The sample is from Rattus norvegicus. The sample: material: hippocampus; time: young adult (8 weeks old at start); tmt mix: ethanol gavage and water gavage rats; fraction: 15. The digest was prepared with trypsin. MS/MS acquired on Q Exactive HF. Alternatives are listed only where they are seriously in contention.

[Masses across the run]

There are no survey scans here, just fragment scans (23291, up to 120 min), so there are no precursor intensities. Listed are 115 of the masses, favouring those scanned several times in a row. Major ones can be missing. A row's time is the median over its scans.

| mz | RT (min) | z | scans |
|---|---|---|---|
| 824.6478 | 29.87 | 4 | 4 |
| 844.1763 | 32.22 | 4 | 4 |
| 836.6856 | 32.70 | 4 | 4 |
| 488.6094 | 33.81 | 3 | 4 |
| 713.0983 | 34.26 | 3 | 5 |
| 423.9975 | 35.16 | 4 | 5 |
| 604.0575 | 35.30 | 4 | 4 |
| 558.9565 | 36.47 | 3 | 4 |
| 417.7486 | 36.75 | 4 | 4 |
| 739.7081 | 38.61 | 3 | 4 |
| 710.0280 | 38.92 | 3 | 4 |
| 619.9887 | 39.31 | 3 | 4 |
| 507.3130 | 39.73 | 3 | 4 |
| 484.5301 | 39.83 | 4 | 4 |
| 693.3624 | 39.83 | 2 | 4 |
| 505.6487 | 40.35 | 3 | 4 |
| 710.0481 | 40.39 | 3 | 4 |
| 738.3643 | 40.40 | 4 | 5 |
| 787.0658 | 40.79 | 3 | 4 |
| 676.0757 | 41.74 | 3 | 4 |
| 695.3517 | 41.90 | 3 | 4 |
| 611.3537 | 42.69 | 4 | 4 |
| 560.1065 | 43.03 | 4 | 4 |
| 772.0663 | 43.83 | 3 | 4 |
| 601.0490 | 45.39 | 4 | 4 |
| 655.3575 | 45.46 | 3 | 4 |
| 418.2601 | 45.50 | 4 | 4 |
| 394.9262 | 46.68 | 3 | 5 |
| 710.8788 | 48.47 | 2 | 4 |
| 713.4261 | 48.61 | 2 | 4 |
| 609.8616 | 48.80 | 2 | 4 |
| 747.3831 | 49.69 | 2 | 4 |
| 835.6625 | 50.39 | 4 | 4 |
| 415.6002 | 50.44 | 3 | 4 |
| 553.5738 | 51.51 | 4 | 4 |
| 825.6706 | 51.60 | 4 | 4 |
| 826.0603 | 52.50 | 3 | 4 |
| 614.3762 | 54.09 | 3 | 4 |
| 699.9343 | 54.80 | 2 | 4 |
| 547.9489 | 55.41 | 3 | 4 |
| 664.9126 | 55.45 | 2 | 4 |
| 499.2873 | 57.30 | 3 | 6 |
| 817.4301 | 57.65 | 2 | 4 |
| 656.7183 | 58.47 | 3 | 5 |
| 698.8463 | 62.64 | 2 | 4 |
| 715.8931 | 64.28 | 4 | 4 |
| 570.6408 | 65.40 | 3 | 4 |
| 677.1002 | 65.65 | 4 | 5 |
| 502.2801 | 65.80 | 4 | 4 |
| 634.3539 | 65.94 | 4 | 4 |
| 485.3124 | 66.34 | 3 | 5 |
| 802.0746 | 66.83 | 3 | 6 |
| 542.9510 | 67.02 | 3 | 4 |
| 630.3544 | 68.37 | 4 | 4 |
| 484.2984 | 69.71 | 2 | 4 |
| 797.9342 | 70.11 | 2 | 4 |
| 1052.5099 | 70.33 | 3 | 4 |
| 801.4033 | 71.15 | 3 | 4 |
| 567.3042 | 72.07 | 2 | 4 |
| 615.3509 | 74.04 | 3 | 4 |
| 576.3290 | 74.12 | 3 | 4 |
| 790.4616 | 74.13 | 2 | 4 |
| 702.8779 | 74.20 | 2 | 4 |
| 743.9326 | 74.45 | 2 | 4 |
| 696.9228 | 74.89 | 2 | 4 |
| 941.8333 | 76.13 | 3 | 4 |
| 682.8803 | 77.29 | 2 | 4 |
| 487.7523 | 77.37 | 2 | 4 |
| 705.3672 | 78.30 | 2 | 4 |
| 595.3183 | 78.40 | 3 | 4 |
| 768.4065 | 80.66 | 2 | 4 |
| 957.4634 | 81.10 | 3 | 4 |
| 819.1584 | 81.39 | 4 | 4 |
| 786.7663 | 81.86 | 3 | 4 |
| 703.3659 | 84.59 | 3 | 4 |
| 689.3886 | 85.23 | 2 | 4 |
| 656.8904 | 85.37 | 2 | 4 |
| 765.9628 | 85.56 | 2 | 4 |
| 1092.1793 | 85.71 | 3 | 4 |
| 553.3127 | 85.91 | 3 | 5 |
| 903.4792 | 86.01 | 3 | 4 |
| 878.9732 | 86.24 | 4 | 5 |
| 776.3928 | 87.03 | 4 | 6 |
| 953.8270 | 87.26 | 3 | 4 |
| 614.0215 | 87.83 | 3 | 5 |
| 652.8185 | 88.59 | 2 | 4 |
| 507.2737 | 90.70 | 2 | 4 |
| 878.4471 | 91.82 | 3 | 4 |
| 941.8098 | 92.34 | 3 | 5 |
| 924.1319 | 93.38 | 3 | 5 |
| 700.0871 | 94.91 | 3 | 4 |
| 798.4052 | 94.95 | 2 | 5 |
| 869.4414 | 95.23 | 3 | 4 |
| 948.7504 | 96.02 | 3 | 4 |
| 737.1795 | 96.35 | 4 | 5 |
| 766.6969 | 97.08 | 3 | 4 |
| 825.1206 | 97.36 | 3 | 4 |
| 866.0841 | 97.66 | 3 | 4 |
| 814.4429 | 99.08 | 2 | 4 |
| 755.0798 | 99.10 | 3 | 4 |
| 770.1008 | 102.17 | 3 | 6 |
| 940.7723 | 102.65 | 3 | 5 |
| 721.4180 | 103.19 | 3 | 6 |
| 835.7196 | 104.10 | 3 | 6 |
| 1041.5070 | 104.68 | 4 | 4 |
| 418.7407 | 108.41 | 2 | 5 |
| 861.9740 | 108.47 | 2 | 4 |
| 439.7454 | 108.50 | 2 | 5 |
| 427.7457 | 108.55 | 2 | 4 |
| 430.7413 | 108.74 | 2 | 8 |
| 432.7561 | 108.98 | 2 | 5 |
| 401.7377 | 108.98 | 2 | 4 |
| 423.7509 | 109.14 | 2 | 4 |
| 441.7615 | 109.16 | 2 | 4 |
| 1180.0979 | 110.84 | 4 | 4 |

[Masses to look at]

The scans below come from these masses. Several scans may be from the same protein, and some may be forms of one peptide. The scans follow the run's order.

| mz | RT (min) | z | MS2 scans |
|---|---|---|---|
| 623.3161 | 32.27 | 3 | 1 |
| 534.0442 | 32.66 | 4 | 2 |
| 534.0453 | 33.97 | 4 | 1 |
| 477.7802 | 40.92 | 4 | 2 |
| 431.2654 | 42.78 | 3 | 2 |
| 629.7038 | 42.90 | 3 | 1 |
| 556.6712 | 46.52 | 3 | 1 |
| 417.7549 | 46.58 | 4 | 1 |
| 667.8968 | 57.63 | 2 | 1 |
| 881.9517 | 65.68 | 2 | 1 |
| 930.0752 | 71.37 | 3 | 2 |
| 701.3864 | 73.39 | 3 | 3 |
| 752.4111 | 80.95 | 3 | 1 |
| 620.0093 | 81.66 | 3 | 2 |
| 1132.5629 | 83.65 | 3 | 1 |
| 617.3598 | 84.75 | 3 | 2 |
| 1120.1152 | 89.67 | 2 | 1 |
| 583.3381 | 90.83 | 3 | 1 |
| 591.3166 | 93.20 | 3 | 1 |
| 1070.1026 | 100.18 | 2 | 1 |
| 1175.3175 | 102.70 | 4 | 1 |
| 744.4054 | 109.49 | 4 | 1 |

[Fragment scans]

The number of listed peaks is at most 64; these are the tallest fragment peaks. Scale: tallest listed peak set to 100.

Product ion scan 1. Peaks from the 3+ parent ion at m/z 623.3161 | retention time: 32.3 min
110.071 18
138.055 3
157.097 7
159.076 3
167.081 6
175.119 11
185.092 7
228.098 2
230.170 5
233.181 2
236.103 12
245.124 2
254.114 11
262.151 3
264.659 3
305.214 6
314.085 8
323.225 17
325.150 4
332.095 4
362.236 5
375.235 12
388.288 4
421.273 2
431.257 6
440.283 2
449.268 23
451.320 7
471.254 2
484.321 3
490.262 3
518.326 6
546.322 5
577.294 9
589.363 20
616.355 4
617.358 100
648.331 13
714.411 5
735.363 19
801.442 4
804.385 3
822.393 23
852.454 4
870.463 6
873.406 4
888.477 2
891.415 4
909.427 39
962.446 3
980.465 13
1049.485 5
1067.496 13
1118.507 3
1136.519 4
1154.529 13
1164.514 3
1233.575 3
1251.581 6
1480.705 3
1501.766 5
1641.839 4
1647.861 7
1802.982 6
Explained peaks: 175.12 is y1 +R; 262.15 is y2 +S; 375.24 is y3 +L; 490.26 is y4 +D; 577.29 is y5 +S; 648.33 is y6 +A; 735.36 is y7 +S; 822.39 is y8 +S; 909.43 is y9 +S; 980.47 is y10 +A; 1067.50 is y11 +S; 1154.53 is y12 +S; 1251.58 is y13 +P; 362.24 is b1 +[+304.2071]-G; 449.27 is b2 +S; 546.32 is b3 +P; 617.36 is b4 +A; 714.41 is b5 +P; 801.44 is b6 +S; 888.48 is b7 +S; 245.12 is y2-17; 804.39 is y8-18; 891.42 is y9-18; 962.45 is y10-18; 1049.49 is y11-18; 1136.52 is y12-18; 1233.58 is y13-18; 431.26 is b2-18; 870.46 is b7-18; 421.27 is a2; 518.33 is a3; 589.36 is a4; 157.10 is int SP-28; 159.08 is int SA; 167.08 is int SP-18; 185.09 is int SP; 305.21 is intact tag
Possible identities: {"[+304.2071]-GSPAPSSASSSASDLSR": 0.99}
Source protein: COP9 signalosome complex subunit 1 (Gps1, A6HLJ9)

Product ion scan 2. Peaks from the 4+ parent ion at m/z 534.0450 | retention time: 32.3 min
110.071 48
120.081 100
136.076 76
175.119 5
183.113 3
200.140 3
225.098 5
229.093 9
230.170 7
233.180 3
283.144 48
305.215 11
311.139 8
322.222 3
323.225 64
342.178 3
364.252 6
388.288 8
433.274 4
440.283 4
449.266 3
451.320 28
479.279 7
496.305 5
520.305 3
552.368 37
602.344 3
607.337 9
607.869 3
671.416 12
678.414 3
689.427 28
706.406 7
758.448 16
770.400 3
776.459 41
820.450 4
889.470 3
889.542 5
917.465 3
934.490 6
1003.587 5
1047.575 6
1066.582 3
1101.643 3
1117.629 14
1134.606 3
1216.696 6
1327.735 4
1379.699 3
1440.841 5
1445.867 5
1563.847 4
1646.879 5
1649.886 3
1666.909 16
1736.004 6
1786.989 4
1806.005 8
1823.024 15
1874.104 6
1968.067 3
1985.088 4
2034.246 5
Explained peaks: 451.32 is y1 +K[+304.2071]; 552.37 is y2 +T; 689.43 is y3 +H; 776.46 is y4 +S; 889.54 is y5 +I; 1003.59 is y6 +N; 1117.63 is y7 +N; 1216.70 is y8 +V; 917.47 is b5; 671.42 is y3-18; 758.45 is y4-18; 1327.74 is y9-17; 889.47 is a5; 225.10 is int SH; 229.09 is int NN; 342.18 is int QVN; 110.07 is imm H; 120.08 is imm F; 136.08 is imm Y; 305.22 is intact tag
Possible identities: {"[+304.2071]-FYSSQVNNISHTK[+304.2071]": 0.99}
Source protein: Actin nucleation-promoting factor WASL (Wasl, O08816)

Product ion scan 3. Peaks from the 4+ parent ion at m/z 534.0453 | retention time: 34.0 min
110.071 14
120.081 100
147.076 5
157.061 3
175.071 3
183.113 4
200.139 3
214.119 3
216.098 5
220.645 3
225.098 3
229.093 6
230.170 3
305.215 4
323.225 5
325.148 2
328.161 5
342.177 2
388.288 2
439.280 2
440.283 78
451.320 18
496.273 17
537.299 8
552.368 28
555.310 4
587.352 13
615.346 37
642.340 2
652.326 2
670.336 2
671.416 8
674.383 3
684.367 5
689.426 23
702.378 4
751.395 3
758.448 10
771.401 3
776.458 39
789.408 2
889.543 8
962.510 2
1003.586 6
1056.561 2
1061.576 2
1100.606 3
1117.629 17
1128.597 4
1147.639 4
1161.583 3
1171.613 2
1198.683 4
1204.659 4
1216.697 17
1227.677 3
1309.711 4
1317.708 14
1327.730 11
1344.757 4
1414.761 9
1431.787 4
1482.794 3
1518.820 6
Same precursor as scan 2, but 2 min later. The peaks in common include scan 2's y1, y2, y3, y4, y5, y6, y7 and y8.
Explained peaks: 451.32 is y1 +K[+304.2071]; 552.37 is y2 +T; 689.43 is y3 +H; 776.46 is y4 +S; 889.54 is y5 +I; 1003.59 is y6 +N; 1117.63 is y7 +N; 1216.70 is y8 +V; 1344.76 is y9 +Q; 1431.79 is y10 +S; 1518.82 is y11 +S; 615.35 is b2 +[+304.2071]-FY; 702.38 is b3 +S; 789.41 is b4 +S; 671.42 is y3-18; 758.45 is y4-18; 1100.61 is y7-17; 1198.68 is y8-18; 1327.73 is y9-17; 1414.76 is y10-17; 751.40 is y11-17(2+); 684.37 is b3-18; 771.40 is b4-18; 587.35 is a2; 674.38 is a3; 147.08 is int SS-28; 157.06 is int SS-18; 175.07 is int SS; 214.12 is int VN; 216.10 is int SQ; 225.10 is int SH; 229.09 is int NN; 328.16 is int VNN; 342.18 is int QVN; 110.07 is imm H; 120.08 is imm F; 305.22 is intact tag
Possible identities: {"[+304.2071]-FYSSQVNNISHTK[+304.2071]": 0.99}
Source protein: Actin nucleation-promoting factor WASL (Wasl, O08816)

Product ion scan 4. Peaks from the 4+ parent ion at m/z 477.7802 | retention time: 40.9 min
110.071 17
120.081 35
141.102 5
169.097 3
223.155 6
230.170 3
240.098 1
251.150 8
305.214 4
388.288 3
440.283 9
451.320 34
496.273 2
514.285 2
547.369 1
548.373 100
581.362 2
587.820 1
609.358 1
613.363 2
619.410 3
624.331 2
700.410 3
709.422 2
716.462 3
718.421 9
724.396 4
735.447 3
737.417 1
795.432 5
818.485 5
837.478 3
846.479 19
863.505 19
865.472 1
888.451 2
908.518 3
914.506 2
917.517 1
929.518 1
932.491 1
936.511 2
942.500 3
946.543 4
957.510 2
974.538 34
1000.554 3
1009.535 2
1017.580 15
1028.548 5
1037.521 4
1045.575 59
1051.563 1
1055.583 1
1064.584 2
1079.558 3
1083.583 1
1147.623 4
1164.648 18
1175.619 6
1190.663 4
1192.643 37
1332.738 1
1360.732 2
Explained peaks: 451.32 is y1 +K[+304.2071]; 548.37 is y2 +P; 619.41 is y3 +A; 716.46 is y4 +P; 718.42 is b3 +[+304.2071]-HLY; 846.48 is b4 +Q; 974.54 is b5 +Q; 1045.58 is b6 +A; 1192.64 is b7 +F; 1360.73 is b9 +PA; 700.41 is b3-18; 957.51 is b5-17; 1028.55 is b6-17; 514.29 is b6-18(2+); 1175.62 is b7-17; 587.82 is b7-18(2+); 818.49 is a4; 946.54 is a5; 1017.58 is a6; 1164.65 is a7; 1332.74 is a9; 141.10 is int PA-28; 169.10 is int PA; 110.07 is imm H; 120.08 is imm F; 305.21 is intact tag
Possible identities: {"[+304.2071]-HLYQQAFPAPK[+304.2071]": 0.99}
Source protein: Atlastin-1 (Atl1, Q6PST4)

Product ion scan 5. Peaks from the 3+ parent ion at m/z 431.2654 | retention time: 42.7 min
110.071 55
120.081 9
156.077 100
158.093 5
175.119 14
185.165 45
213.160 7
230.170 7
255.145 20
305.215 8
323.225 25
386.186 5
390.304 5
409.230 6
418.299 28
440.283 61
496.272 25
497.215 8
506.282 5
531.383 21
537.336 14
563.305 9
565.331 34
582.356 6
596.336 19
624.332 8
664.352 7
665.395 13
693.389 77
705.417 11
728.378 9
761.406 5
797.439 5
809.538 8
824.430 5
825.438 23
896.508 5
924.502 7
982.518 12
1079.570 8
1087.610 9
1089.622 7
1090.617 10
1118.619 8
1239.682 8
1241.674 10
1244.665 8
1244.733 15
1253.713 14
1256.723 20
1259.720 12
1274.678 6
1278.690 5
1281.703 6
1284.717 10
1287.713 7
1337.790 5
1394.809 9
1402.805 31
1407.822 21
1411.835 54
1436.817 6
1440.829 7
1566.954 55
Explained peaks: 175.12 is y1 +R; 409.23 is y3 +PH; 506.28 is y4 +P; 563.31 is y5 +G; 664.35 is y6 +T; 761.41 is y7 +P; 418.30 is b1 +[+304.2071]-L; 531.38 is b2 +L; 158.09 is y1-17; 390.30 is a1; 110.07 is imm H; 305.22 is intact tag
Possible identities: {"[+304.2071]-LLPTGPPHR": 0.90}
Source protein: Palmitoyltransferase ZDHHC5 (Zdhhc5, Q2THW7)

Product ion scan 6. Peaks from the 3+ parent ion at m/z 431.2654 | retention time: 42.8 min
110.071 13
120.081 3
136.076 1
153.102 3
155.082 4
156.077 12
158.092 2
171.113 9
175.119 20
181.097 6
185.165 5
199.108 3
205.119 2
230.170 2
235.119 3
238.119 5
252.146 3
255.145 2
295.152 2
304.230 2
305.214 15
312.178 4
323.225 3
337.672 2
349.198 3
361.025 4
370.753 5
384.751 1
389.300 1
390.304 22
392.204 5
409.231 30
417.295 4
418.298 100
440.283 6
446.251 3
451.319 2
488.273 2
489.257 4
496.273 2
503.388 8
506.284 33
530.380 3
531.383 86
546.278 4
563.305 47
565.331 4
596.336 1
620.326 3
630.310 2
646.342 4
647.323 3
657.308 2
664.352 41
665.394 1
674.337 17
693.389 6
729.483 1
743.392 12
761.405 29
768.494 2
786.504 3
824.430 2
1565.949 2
The same precursor as scan 5 and at about the same time. The peaks in common include that scan's b1, b2, y1, y3, y4, y5, y6 and y7.
Explained peaks: 175.12 is y1 +R; 312.18 is y2 +H; 409.23 is y3 +P; 205.12 is y3(2+); 506.28 is y4 +P; 563.31 is y5 +G; 664.35 is y6 +T; 761.41 is y7 +P; 418.30 is b1 +[+304.2071]-L; 531.38 is b2 +L; 729.48 is b4 +PT; 786.50 is b5 +G; 158.09 is y1-17; 295.15 is y2-17; 392.20 is y3-17; 488.27 is y4-18; 489.26 is y4-17; 546.28 is y5-17; 646.34 is y6-18; 647.32 is y6-17; 743.39 is y7-18; 768.49 is b5-18; 390.30 is a1; 503.39 is a2; 155.08 is int GP; 171.11 is int PT-28; 181.10 is int PT-18; 199.11 is int PT; 235.12 is int PH; 110.07 is imm H; 305.21 is intact tag
Possible identities: {"[+304.2071]-LLPTGPPHR": 0.99}
Source protein: Palmitoyltransferase ZDHHC5 (Zdhhc5, Q2THW7)

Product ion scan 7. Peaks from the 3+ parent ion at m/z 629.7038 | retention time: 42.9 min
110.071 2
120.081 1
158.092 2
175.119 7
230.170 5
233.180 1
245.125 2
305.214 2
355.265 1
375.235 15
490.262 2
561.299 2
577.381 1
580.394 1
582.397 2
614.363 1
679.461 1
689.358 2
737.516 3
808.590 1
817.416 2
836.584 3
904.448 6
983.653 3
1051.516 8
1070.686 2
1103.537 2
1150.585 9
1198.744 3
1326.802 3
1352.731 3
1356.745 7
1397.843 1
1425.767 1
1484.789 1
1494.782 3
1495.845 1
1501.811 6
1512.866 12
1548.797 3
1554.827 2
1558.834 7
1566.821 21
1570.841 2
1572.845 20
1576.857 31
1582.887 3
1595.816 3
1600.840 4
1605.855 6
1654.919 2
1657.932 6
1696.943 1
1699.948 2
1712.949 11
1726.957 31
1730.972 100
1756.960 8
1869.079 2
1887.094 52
Explained peaks: 175.12 is y1 +R; 375.24 is y3 +LS; 490.26 is y4 +D; 561.30 is y5 +A; 689.36 is y6 +Q; 817.42 is y7 +Q; 904.45 is y8 +S; 1051.52 is y9 +F; 1150.59 is y10 +V; 737.52 is b1 +[+304.2071]-K[+304.2071]; 836.58 is b2 +V; 983.65 is b3 +F; 1070.69 is b4 +S; 1198.74 is b5 +Q; 1326.80 is b6 +Q; 1397.84 is b7 +A; 1512.87 is b8 +D; 158.09 is y1-17; 245.13 is y2-17; 1495.85 is b8-17; 808.59 is a2; 1887.09 is parent; 120.08 is imm F; 305.21 is intact tag
Possible identities: {"[+304.2071]-K[+304.2071]VFSQQADLSR": 0.99}
Source protein: Serine protease inhibitor A3L (Serpina3l, P05544) (or a close relative)

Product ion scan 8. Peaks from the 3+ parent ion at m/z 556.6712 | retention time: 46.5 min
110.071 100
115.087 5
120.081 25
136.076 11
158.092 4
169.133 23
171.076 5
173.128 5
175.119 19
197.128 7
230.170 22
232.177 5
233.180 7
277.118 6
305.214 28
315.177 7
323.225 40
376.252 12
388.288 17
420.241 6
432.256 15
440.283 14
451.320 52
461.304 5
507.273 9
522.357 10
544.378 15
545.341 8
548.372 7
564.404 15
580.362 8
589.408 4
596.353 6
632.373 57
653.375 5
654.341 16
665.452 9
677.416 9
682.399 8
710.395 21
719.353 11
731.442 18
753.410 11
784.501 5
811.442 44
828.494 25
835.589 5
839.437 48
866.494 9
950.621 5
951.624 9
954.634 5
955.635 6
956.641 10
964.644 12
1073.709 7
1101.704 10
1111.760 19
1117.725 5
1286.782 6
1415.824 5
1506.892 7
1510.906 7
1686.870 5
Explained peaks: 451.32 is y1 +K[+304.2071]; 564.40 is y2 +I; 665.45 is y3 +T; 654.34 is b3 +[+304.2071]-FSD; 753.41 is b4 +V; 866.49 is b5 +L; 784.50 is y4-18; 110.07 is imm H; 120.08 is imm F; 305.21 is intact tag
Possible identities: {"[+304.2071]-FSDVLHTIK[+304.2071]": 0.99}
Source protein: 1-phosphatidylinositol 4,5-bisphosphate phosphodiesterase gamma-1 (Plcg1, P10686)

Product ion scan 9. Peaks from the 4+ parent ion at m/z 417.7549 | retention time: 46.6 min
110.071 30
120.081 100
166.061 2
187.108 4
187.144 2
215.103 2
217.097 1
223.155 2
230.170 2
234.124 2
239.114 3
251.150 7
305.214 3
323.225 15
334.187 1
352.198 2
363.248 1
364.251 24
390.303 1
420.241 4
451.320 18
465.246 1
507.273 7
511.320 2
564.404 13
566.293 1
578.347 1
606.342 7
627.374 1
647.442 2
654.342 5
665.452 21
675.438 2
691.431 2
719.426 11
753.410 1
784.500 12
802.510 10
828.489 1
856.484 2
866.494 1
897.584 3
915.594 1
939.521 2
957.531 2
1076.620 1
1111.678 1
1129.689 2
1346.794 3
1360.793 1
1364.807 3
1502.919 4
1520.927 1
Same neutral mass as scan 8, in a different charge state and at about the same time. Recurring here: scan 8's b3, b4, b5, y1, y2 and y3.
Explained peaks: 451.32 is y1 +K[+304.2071]; 564.40 is y2 +I; 665.45 is y3 +T; 802.51 is y4 +H; 915.59 is y5 +L; 1129.69 is y7 +DV; 654.34 is b3 +[+304.2071]-FSD; 753.41 is b4 +V; 866.49 is b5 +L; 647.44 is y3-18; 784.50 is y4-18; 897.58 is y5-18; 1111.68 is y7-18; 511.32 is a2; 187.11 is int DV-28; 215.10 is int DV; 223.16 is int LH-28; 239.11 is int HT; 251.15 is int LH; 334.19 is int LHT-18; 352.20 is int LHT; 465.25 is int DVLH; 110.07 is imm H; 120.08 is imm F; 305.21 is intact tag
Possible identities: {"[+304.2071]-FSDVLHTIK[+304.2071]": 0.99}
Source protein: 1-phosphatidylinositol 4,5-bisphosphate phosphodiesterase gamma-1 (Plcg1, P10686)

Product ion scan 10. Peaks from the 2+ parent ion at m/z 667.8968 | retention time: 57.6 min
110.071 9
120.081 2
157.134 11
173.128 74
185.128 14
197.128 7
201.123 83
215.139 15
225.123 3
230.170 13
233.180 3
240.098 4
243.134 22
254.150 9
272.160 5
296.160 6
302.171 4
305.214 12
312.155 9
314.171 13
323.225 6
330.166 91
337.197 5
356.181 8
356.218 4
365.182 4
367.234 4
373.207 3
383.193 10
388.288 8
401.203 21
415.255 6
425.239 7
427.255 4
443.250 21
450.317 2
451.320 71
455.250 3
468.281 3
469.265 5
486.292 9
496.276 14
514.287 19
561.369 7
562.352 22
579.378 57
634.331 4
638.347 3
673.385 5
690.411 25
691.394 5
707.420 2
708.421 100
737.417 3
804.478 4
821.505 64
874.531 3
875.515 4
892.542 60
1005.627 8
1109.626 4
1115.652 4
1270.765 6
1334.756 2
Explained peaks: 451.32 is y1 +K[+304.2071]; 579.38 is y2 +Q; 708.42 is y3 +E; 821.51 is y4 +I; 892.54 is y5 +A; 1005.63 is y6 +I; 201.12 is b2 +SL; 330.17 is b3 +E; 443.25 is b4 +I; 514.29 is b5 +A; 561.37 is y2-18; 562.35 is y2-17; 690.41 is y3-18; 691.39 is y3-17; 804.48 is y4-17; 874.53 is y5-18; 875.52 is y5-17; 312.16 is b3-18; 425.24 is b4-18; 496.28 is b5-18; 173.13 is a2; 302.17 is a3; 415.26 is a4; 486.29 is a5; 157.13 is int IA-28; 185.13 is int IA; 215.14 is int LE-28; 225.12 is int LE-18; 243.13 is int LE; 296.16 is int EIA-18; 314.17 is int EIA; 356.22 is int LEI; 427.26 is int LEIA; 305.21 is intact tag
Possible identities: {"SLEIAIEQK[+304.2071]": 0.99}
Source protein: ERC protein 2 (Erc2, Q8K3M6)

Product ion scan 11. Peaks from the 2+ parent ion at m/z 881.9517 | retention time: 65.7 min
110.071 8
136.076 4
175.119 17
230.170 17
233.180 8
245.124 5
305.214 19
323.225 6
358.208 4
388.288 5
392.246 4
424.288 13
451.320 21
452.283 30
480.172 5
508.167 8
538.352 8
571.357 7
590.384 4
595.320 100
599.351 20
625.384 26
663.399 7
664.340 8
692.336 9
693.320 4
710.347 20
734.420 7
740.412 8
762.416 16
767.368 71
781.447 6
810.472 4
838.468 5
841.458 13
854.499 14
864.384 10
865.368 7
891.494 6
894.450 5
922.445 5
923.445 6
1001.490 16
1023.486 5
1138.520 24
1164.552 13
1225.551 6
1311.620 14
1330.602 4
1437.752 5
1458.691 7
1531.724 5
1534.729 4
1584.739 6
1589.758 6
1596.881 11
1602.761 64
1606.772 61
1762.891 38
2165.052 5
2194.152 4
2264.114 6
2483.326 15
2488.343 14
Explained peaks: 451.32 is y1 +K[+304.2071]; 538.35 is y2 +S; 625.38 is y3 +S; 740.41 is y4 +D; 841.46 is y5 +T; 1001.49 is y6 +C[+57.0215]; 1164.55 is y7 +Y; 1311.62 is y8 +F; 452.28 is b1 +[+304.2071]-F; 599.35 is b2 +F; 762.42 is b3 +Y; 922.45 is b4 +C[+57.0215]; 1023.49 is b5 +T; 1138.52 is b6 +D; 1225.55 is b7 +S; 424.29 is a1; 571.36 is a2; 734.42 is a3; 894.45 is a4; 1762.89 is parent; 136.08 is imm Y; 305.21 is intact tag
Possible identities: {"[+304.2071]-FFYC[+57.0215]TDSSK[+304.2071]": 0.99}
Source protein: Voltage-dependent R-type calcium channel subunit alpha-1E (Cacna1e, Q07652)

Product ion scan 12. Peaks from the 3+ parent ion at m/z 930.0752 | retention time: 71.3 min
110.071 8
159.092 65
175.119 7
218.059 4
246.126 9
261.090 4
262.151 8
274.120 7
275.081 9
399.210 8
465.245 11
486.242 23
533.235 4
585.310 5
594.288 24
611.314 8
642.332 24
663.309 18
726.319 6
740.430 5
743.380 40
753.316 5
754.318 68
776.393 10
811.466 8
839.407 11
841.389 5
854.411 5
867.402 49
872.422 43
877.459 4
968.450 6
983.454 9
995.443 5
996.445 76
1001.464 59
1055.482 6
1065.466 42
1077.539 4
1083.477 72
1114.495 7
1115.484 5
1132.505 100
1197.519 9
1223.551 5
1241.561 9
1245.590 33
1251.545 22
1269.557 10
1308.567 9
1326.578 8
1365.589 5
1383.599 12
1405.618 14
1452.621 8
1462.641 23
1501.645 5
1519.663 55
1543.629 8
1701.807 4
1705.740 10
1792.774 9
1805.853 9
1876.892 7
Explained peaks: 175.12 is y1 +R; 262.15 is y2 +S; 399.21 is y3 +H; 486.24 is y4 +S; 585.31 is y5 +V; 642.33 is y6 +G; 743.38 is y7 +T; 872.42 is y8 +E; 1001.46 is y9 +E; 1132.51 is y10 +M; 1245.59 is y11 +I; 1405.62 is y12 +C[+57.0215]; 1462.64 is y13 +G; 1519.66 is y14 +G; 1705.74 is y15 +W; 1792.77 is y16 +S; 465.25 is b1 +[+304.2071]-C[+57.0215]; 594.29 is b2 +E; 754.32 is b3 +C[+57.0215]; 867.40 is b4 +I; 996.45 is b5 +E; 1083.48 is b6 +S; 1269.56 is b7 +W; 1326.58 is b8 +G; 1383.60 is b9 +G; 1543.63 is b10 +C[+57.0215]; 854.41 is y8-18; 983.45 is y9-18; 1114.50 is y10-18; 1115.48 is y10-17; 1501.65 is y14-18; 1065.47 is b6-18; 1251.55 is b7-18; 1308.57 is b8-18; 1365.59 is b9-18; 726.32 is a3; 839.41 is a4; 968.45 is a5; 1055.48 is a6; 1241.56 is a7; 218.06 is int GC[+57.0215]; 246.13 is int C[+57.0215]I-28; 261.09 is int ME; 274.12 is int C[+57.0215]I; 275.08 is int GGC[+57.0215]; 110.07 is imm H; 159.09 is imm W
Possible identities: {"[+304.2071]-C[+57.0215]EC[+57.0215]IESWGGC[+57.0215]IMEETGVSHSR": 0.99}
Source protein: ADAM metallopeptidase domain 23 (Adam23, A0A8I6AMQ9)

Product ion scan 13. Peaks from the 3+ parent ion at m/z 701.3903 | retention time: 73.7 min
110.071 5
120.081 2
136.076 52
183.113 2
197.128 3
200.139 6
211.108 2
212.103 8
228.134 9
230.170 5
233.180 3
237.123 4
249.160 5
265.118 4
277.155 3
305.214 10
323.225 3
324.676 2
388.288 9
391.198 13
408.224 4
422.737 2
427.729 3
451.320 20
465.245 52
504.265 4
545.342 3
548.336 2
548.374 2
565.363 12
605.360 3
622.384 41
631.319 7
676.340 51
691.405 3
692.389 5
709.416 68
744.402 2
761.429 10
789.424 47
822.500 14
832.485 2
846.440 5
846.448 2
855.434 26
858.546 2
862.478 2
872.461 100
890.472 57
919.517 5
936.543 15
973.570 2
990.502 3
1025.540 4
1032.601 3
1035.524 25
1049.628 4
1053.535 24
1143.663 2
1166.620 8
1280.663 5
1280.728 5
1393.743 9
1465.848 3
Explained peaks: 451.32 is y1 +K[+304.2071]; 565.36 is y2 +N; 622.38 is y3 +G; 709.42 is y4 +S; 822.50 is y5 +L; 936.54 is y6 +N; 1049.63 is y7 +L; 465.25 is b1 +[+304.2071]-C[+57.0215]; 676.34 is b3 +PN; 789.42 is b4 +L; 890.47 is b5 +T; 1053.54 is b6 +Y; 1166.62 is b7 +L; 1280.66 is b8 +N; 1393.74 is b9 +L; 548.34 is y2-17; 605.36 is y3-17; 691.41 is y4-18; 692.39 is y4-17; 919.52 is y6-17; 1032.60 is y7-17; 872.46 is b5-18; 1035.52 is b6-18; 761.43 is a4; 862.48 is a5; 1025.54 is a6; 200.14 is int NL-28; 212.10 is int PN; 228.13 is int NL; 237.12 is int TY-28; 249.16 is int YL-28; 265.12 is int TY; 277.16 is int YL; 391.20 is int YLN; 136.08 is imm Y; 305.21 is intact tag
Possible identities: {"[+304.2071]-C[+57.0215]PNLTYLNLSGNK[+304.2071]": 0.99}
Source protein: Acidic leucine-rich nuclear phosphoprotein 32 family member E (Anp32e, Q5XIE0)

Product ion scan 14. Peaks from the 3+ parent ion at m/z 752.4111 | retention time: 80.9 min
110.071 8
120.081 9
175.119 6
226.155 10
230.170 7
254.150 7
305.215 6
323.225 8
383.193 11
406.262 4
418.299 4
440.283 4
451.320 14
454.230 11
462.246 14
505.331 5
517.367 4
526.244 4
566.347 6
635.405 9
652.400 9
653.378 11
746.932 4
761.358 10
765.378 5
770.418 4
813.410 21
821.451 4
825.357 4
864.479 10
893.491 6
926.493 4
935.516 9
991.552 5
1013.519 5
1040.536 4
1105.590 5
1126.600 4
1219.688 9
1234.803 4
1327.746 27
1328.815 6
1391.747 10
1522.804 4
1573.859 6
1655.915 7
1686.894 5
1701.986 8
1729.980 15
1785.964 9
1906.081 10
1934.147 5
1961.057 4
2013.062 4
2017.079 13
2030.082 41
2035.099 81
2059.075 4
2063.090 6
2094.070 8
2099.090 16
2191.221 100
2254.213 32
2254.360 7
Explained peaks: 175.12 is y1 +R; 526.24 is y4 +M[+15.9949]FG; 825.36 is y7 +PSD; 1391.75 is y12; 406.26 is b1 +[+304.2071]-T; 505.33 is b2 +V; 652.40 is b3 +F; 864.48 is b5 +PD; 935.52 is b6 +A; 1729.98 is b13; 462.25 is y4-64; 761.36 is y7-64; 1327.75 is y12-64; 1686.89 is y15-64; 1785.96 is y16-64; 2063.09 is b16-18; 1701.99 is a13; 120.08 is imm F; 305.22 is intact tag
Possible identities: {"[+304.2071]-TVFPDAIIIRPSDM[+15.9949]FGR": 0.90}
Source protein: NADH dehydrogenase [ubiquinone] 1 alpha subcomplex subunit 9, mitochondrial (Ndufa9, Q5BK63)

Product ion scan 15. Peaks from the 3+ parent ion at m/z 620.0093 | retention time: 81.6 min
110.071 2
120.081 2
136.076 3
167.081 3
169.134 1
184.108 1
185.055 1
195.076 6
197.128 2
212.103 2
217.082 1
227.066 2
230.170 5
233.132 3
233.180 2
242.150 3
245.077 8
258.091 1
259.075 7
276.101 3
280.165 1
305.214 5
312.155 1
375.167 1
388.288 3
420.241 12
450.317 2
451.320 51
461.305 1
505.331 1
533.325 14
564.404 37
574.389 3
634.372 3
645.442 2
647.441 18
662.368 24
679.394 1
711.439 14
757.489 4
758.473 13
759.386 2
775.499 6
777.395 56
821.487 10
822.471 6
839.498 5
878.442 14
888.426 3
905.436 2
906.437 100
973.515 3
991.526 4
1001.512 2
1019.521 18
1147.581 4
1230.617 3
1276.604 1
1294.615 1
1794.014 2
Explained peaks: 451.32 is y1 +K[+304.2071]; 564.40 is y2 +L; 711.44 is y3 +M[+15.9949]; 839.50 is y4 +Q; 420.24 is b1 +[+304.2071]-D; 533.33 is b2 +L; 662.37 is b3 +E; 777.40 is b4 +D; 906.44 is b5 +E; 1019.52 is b6 +I; 1147.58 is b7 +Q; 1294.62 is b8 +M[+15.9949]; 647.44 is y3-64; 775.50 is y4-64; 821.49 is y4-18; 822.47 is y4-17; 759.39 is b4-18; 888.43 is b5-18; 1001.51 is b6-18; 1230.62 is b8-64; 1276.60 is b8-18; 505.33 is a2; 634.37 is a3; 878.44 is a5; 991.53 is a6; 217.08 is int ED-28; 227.07 is int ED-18; 242.15 is int IQ; 245.08 is int ED; 276.10 is int QM[+15.9949]; 305.21 is intact tag
Possible identities: {"[+304.2071]-DLEDEIQM[+15.9949]LK[+304.2071]": 0.99}
Source protein: ERC protein 2 (Erc2, Q8K3M6)

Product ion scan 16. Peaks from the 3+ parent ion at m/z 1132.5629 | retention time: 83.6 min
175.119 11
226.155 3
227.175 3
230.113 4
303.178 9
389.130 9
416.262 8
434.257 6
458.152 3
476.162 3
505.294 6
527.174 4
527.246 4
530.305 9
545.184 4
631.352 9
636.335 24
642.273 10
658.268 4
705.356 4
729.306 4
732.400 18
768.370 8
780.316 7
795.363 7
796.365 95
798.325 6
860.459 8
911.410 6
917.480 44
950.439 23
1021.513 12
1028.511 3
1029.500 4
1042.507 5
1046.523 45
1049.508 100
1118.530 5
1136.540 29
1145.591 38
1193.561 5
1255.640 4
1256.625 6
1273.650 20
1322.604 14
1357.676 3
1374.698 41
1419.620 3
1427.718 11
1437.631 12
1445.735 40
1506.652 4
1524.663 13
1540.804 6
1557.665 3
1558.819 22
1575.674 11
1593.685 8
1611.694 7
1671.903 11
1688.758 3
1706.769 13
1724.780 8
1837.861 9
Explained peaks: 175.12 is y1 +R; 303.18 is y2 +Q; 416.26 is y3 +L; 530.31 is y4 +N; 631.35 is y5 +T; 732.40 is y6 +T; 860.46 is y7 +Q; 917.48 is y8 +G; 1046.52 is y9 +E; 1145.59 is y10 +V; 1273.65 is y11 +Q; 1374.70 is y12 +T; 1445.74 is y13 +A; 1558.82 is y14 +L; 1671.90 is y15 +L; 434.26 is b1 +[+304.2071]-E; 505.29 is b2 +A; 636.34 is b3 +M; 796.37 is b4 +C[+57.0215]; 950.44 is b6 +PG; 1049.51 is b7 +V; 1136.54 is b8 +S; 1193.56 is b9 +G; 1322.60 is b10 +E; 1437.63 is b11 +D; 1524.66 is b12 +S; 1611.69 is b13 +S; 1724.78 is b14 +L; 1837.86 is b15 +L; 1028.51 is y9-18; 1029.50 is y9-17; 1255.64 is y11-18; 1256.63 is y11-17; 1357.68 is y12-17; 1427.72 is y13-18; 1540.80 is y14-18; 1118.53 is b8-18; 1419.62 is b11-18; 1506.65 is b12-18; 1593.69 is b13-18; 1706.77 is b14-18; 768.37 is a4; 1021.51 is a7; 227.18 is int LL; 230.11 is int TQ; 389.13 is int MC[+57.0215]P; 527.25 is int PGVSGE
Possible identities: {"[+304.2071]-EAMC[+57.0215]PGVSGEDSSLLLATQVEGQTTNLQR": 0.99}
Source protein: Junction plakoglobin (Jup, Q6P0K8)

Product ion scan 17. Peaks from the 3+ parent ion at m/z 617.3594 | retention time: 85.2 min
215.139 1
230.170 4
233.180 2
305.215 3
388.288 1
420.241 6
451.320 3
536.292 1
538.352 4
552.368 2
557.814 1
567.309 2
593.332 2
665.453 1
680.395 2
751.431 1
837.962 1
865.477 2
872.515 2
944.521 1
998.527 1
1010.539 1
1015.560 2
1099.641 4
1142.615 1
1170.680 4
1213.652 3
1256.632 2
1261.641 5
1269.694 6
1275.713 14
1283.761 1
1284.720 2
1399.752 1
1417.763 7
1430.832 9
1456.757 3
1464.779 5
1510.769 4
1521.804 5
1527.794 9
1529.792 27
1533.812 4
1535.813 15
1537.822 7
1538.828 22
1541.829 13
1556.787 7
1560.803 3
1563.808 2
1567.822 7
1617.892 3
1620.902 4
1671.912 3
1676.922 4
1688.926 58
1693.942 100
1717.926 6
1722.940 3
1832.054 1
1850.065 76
Explained peaks: none
Possible identities: unidentified

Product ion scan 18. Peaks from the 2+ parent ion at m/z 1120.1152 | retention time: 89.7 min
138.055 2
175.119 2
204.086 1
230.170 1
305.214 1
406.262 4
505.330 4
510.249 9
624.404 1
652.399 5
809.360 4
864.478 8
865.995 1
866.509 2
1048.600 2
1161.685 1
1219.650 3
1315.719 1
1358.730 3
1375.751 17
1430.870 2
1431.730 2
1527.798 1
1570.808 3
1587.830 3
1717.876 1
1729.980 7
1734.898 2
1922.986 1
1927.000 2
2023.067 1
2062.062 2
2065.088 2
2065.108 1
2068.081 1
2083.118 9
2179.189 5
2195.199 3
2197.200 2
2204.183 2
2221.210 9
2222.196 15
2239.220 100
Compared with scan 14, this peptide measures about 16.00 Da lighter. The peaks in common include scan 14's b1, b2, b3, b5, b13 and y1. Shifted by that mass: scan 14's y4 to 510.25, y7 to 809.36, y12 to 1375.75.
Explained peaks: 175.12 is y1 +R; 510.25 is y4 +MFG; 809.36 is y7 +PSD; 1375.75 is y12; 1587.83 is y14 +PD; 1734.90 is y15 +F; 406.26 is b1 +[+304.2071]-T; 505.33 is b2 +V; 652.40 is b3 +F; 864.48 is b5 +PD; 1048.60 is b7 +AI; 1161.69 is b8 +I; 1430.87 is b10 +IR; 1729.98 is b13 +PSD; 2065.11 is b16 +MFG; 1358.73 is y12-17; 1570.81 is y14-17; 1717.88 is y15-17; 624.40 is a3; 2239.22 is parent; 305.21 is intact tag
Possible identities: {"[+304.2071]-TVFPDAIIIRPSDMFGR": 0.99}
Source protein: NADH dehydrogenase [ubiquinone] 1 alpha subcomplex subunit 9, mitochondrial (Ndufa9, Q5BK63)

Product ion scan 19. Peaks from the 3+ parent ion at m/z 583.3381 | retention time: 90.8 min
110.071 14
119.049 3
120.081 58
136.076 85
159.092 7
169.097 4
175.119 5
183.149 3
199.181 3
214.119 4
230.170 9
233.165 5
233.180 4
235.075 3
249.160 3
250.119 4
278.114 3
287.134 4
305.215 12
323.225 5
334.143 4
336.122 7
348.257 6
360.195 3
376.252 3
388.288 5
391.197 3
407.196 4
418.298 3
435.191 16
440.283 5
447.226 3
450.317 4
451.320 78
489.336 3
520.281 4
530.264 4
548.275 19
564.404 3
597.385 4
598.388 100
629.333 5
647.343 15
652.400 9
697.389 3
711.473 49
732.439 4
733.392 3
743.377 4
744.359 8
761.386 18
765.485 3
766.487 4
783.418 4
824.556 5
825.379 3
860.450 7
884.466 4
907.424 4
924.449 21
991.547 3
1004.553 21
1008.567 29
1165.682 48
Explained peaks: 451.32 is y1 +K[+304.2071]; 598.39 is y2 +F; 711.47 is y3 +L; 824.56 is y4 +L; 336.12 is b3 +TSM[+15.9949]; 435.19 is b4 +V; 548.28 is b5 +L; 647.34 is b6 +V; 761.39 is b7 +N; 924.45 is b8 +Y; 530.26 is b5-18; 629.33 is b6-18; 697.39 is b7-64; 743.38 is b7-18; 744.36 is b7-17; 860.45 is b8-64; 907.42 is b8-17; 407.20 is a4; 520.28 is a5; 733.39 is a7; 214.12 is int VN; 235.08 is int SM[+15.9949]; 250.12 is int NY-28; 278.11 is int NY; 334.14 is int SM[+15.9949]V; 360.20 is int M[+15.9949]VL; 391.20 is int NYL; 447.23 is int SM[+15.9949]VL; 120.08 is imm F; 136.08 is imm Y; 305.22 is intact tag
Possible identities: {"TSM[+15.9949]VLVNYLLFK[+304.2071]": 0.99}
Source protein: Serine protease inhibitor A3L (Serpina3l, P05544) (or a close relative)

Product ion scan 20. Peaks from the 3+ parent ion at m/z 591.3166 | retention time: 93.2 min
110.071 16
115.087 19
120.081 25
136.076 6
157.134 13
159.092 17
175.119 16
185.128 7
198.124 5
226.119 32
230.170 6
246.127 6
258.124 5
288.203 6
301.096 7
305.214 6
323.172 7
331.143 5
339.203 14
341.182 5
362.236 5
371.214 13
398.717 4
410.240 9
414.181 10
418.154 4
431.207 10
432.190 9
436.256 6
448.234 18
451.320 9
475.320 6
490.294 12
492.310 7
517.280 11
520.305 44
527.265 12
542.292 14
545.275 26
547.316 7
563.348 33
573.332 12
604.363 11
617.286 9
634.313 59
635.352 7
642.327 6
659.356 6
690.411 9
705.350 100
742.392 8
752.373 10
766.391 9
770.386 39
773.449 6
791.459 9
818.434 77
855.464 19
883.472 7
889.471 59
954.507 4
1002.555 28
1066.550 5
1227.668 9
Explained peaks: 175.12 is y1 +R; 288.20 is y2 +L; 448.23 is y3 +C[+57.0215]; 634.31 is y4 +W; 705.35 is y5 +A; 818.43 is y6 +I; 889.47 is y7 +A; 1002.56 is y8 +L; 1227.67 is y10 +PQ; 331.14 is b3 +LGC[+57.0215]; 432.19 is b4 +T; 545.28 is b5 +L; 642.33 is b6 +P; 770.39 is b7 +Q; 883.47 is b8 +L; 954.51 is b9 +A; 431.21 is y3-17; 617.29 is y4-17; 414.18 is b4-18; 527.27 is b5-18; 752.37 is b7-18; 517.28 is a5; 742.39 is a7; 157.13 is int LA-28; 185.13 is int LA; 198.12 is int PQ-28; 226.12 is int PQ; 258.12 is int AW; 339.20 is int LPQ; 410.24 is int PQLA; 418.15 is int AWC[+57.0215]; 159.09 is imm W
Possible identities: {"LGC[+57.0215]TLPQLAIAWC[+57.0215]LR": 0.99}
Source protein: Voltage-gated potassium channel subunit beta-2 (Kcnab2, P62483)

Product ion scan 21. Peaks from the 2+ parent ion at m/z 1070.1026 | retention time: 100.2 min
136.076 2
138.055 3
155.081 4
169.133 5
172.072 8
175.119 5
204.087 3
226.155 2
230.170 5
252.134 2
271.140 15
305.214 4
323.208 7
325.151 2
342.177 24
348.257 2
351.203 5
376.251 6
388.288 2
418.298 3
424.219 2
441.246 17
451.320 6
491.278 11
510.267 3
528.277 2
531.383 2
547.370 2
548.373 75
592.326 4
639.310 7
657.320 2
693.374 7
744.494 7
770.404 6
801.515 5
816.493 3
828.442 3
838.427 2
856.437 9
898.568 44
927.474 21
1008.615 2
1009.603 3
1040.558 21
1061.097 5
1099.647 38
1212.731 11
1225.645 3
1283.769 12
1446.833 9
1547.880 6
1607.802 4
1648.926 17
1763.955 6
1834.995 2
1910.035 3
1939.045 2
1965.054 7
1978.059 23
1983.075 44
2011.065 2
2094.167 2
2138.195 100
Explained peaks: 175.12 is y1 +R; 816.49 is y8; 1099.65 is y11 +PSV; 1212.73 is y12 +L; 1283.77 is y13 +A; 1446.83 is y14 +Y; 1547.88 is y15 +T; 1648.93 is y16 +T; 1763.96 is y17 +D; 376.25 is b1 +[+304.2071]-A; 491.28 is b2 +D; 592.33 is b3 +T; 693.37 is b4 +T; 856.44 is b5 +Y; 927.47 is b6 +A; 1040.56 is b7 +L; 838.43 is b5-18; 348.26 is a1; 828.44 is a5; 1061.10 is parent-18(2+); 136.08 is imm Y; 305.21 is intact tag
Possible identities: {"[+304.2071]-ADTTYALPSVSALVSALR": 0.99}
Source protein: Afamin (Afm, P36953)

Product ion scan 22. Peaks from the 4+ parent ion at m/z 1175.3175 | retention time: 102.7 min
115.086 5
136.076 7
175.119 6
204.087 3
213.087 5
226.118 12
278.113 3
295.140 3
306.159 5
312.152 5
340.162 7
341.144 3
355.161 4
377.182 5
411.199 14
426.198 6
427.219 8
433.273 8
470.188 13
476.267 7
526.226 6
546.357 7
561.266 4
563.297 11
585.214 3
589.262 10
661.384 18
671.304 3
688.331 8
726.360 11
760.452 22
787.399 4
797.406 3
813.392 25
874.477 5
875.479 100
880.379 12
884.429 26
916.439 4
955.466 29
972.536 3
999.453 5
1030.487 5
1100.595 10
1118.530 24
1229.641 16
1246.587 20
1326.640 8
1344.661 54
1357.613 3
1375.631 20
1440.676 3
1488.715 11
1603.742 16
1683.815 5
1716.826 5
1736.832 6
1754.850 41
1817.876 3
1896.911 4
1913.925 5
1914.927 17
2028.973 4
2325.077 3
Explained peaks: 175.12 is y1 +R; 306.16 is y2 +M; 476.27 is y4 +GL; 563.30 is y5 +S; 726.36 is y6 +Y; 813.39 is y7 +S; 884.43 is y8 +A; 955.47 is y9 +A; 1118.53 is y10 +Y; 1246.59 is y11 +Q; 1375.63 is y12 +E; 1488.72 is y13 +L; 1603.74 is y14 +D; 1716.83 is y15 +L; 1817.88 is y16 +T; 1914.93 is y17 +P; 2028.97 is y18 +N; 433.27 is b1 +[+304.2071]-Q; 546.36 is b2 +I; 661.38 is b3 +D; 760.45 is b4 +V; 875.48 is b5 +D; 972.54 is b6 +P; 1100.60 is b7 +Q; 1229.64 is b8 +E; 1344.66 is b9 +D; 1683.82 is b12 +PQN; 1754.85 is b13 +A; 1357.61 is y12-18; 1896.91 is y17-18; 1326.64 is b9-18; 1736.83 is b13-18; 2325.08 is b18-18; 213.09 is int DP; 226.12 is int PQ; 278.11 is int NY; 340.16 is int PQN; 341.14 is int DPQ; 355.16 is int PQE; 377.18 is int VNY; 411.20 is int PQNA; 426.20 is int PDVN; 427.22 is int PTLD; 470.19 is int DPQE; 589.26 is int PDVNY; 688.33 is int PDVNYV; 136.08 is imm Y
Possible identities: {"[+304.2071]-QIDVDPQEDPQNAPDVNYVVENPTLDLEQYAASYSGLMR": 0.99}
Source protein: COP9 signalosome complex subunit 1 (Gps1, A6HLJ9)

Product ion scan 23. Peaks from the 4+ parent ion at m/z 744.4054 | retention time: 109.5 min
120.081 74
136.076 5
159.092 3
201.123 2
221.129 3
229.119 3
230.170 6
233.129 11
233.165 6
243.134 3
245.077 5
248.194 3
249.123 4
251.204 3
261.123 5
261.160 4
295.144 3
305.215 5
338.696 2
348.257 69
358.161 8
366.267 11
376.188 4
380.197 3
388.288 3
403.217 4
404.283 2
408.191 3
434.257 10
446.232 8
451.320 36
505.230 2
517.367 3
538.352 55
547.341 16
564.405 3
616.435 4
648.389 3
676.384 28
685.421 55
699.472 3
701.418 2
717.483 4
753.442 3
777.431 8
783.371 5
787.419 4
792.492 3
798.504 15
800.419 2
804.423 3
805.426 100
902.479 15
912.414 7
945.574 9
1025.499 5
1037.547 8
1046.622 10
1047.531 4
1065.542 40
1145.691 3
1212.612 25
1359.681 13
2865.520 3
Explained peaks: 451.32 is y1 +K[+304.2071]; 538.35 is y2 +S; 685.42 is y3 +F; 798.50 is y4 +L; 945.57 is y5 +F; 1046.62 is y6 +T; 1145.69 is y7 +V; 434.26 is b1 +[+304.2071]-E; 547.34 is b2 +I; 676.38 is b3 +E; 805.43 is b4 +E; 902.48 is b5 +P; 1065.54 is b6 +Y; 1212.61 is b7 +F; 1359.68 is b8 +F; 787.42 is b4-18; 1047.53 is b6-18; 648.39 is a3; 777.43 is a4; 1037.55 is a6; 201.12 is int VT; 221.13 is int TF-28; 229.12 is int LD; 233.13 is int PY-28; 233.17 is int FL-28; 243.13 is int IE; 245.08 is int DE; 249.12 is int TF; 261.12 is int PY; 261.16 is int FL; 295.14 is int FF; 358.16 is int LDE; 376.19 is int FLD; 408.19 is int PYF; 505.23 is int FLDE; 783.37 is int PYFFLD; 120.08 is imm F; 136.08 is imm Y; 305.22 is intact tag
Possible identities: {"[+304.2071]-EIEEPYFFLDELVTFLFSK[+304.2071]": 0.99}
Source protein: 1-phosphatidylinositol 4,5-bisphosphate phosphodiesterase gamma-1 (Plcg1, P10686)

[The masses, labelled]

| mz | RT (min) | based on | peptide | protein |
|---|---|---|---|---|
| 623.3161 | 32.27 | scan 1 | [+304.2071]-GSPAPSSASSSASDLSR | Gps1 |
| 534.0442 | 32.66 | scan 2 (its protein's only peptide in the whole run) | [+304.2071]-FYSSQVNNISHTK[+304.2071] | Wasl (rests on one peptide) |
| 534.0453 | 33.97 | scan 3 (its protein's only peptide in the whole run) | [+304.2071]-FYSSQVNNISHTK[+304.2071] | Wasl (rests on one peptide) |
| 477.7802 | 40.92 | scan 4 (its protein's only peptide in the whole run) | [+304.2071]-HLYQQAFPAPK[+304.2071] | Atl1 (rests on one peptide) |
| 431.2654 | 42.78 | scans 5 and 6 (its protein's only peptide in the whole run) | [+304.2071]-LLPTGPPHR | Zdhhc5 (rests on one peptide) |
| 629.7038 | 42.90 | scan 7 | [+304.2071]-K[+304.2071]VFSQQADLSR | Serpina3l (or a close relative) |
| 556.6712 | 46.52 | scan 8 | [+304.2071]-FSDVLHTIK[+304.2071] | Plcg1 |
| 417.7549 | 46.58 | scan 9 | [+304.2071]-FSDVLHTIK[+304.2071] | Plcg1 |
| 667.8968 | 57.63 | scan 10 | SLEIAIEQK[+304.2071] | Erc2 |
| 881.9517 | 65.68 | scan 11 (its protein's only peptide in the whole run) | [+304.2071]-FFYC[+57.0215]TDSSK[+304.2071] | Cacna1e (rests on one peptide) |
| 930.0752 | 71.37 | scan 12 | [+304.2071]-C[+57.0215]EC[+57.0215]IESWGGC[+57.0215]IMEETGVSHSR | Adam23 |
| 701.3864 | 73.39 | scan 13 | [+304.2071]-C[+57.0215]PNLTYLNLSGNK[+304.2071] | Anp32e |
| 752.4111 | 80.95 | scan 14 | [+304.2071]-TVFPDAIIIRPSDM[+15.9949]FGR | Ndufa9 |
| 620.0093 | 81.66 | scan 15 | [+304.2071]-DLEDEIQM[+15.9949]LK[+304.2071] | Erc2 |
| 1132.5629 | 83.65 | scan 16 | [+304.2071]-EAMC[+57.0215]PGVSGEDSSLLLATQVEGQTTNLQR | Jup |
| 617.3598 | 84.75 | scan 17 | unknown | - |
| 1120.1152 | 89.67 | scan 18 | [+304.2071]-TVFPDAIIIRPSDMFGR | Ndufa9 |
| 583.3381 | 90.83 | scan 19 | TSM[+15.9949]VLVNYLLFK[+304.2071] | Serpina3l (or a close relative) |
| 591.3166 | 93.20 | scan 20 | LGC[+57.0215]TLPQLAIAWC[+57.0215]LR | Kcnab2 |
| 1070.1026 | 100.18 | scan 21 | [+304.2071]-ADTTYALPSVSALVSALR | Afm |
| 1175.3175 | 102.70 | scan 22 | [+304.2071]-QIDVDPQEDPQNAPDVNYVVENPTLDLEQYAASYSGLMR | Gps1 |
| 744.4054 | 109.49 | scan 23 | [+304.2071]-EIEEPYFFLDELVTFLFSK[+304.2071] | Plcg1 |

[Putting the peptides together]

- Scans 1 and 22: 2 peptides of COP9 signalosome complex subunit 1 (Gps1, A6HLJ9). These scans cover residues 3-19 and 57-95 of its 526 residues.
- Scans 7 and 19: 2 peptides of Serine protease inhibitor A3L (Serpina3l, P05544). These scans cover residues 199-210 and 331-341 of its 413 residues. Each could also come from a close relative.
- Scans 8, 9 and 23: 2 peptides of 1-phosphatidylinositol 4,5-bisphosphate phosphodiesterase gamma-1 (Plcg1, P10686). These scans cover residues 287-305 and 390-398 of its 1290 residues.
- Scans 10 and 15: 2 peptides of ERC protein 2 (Erc2, Q8K3M6). These scans cover residues 396-405 and 666-674 of its 957 residues.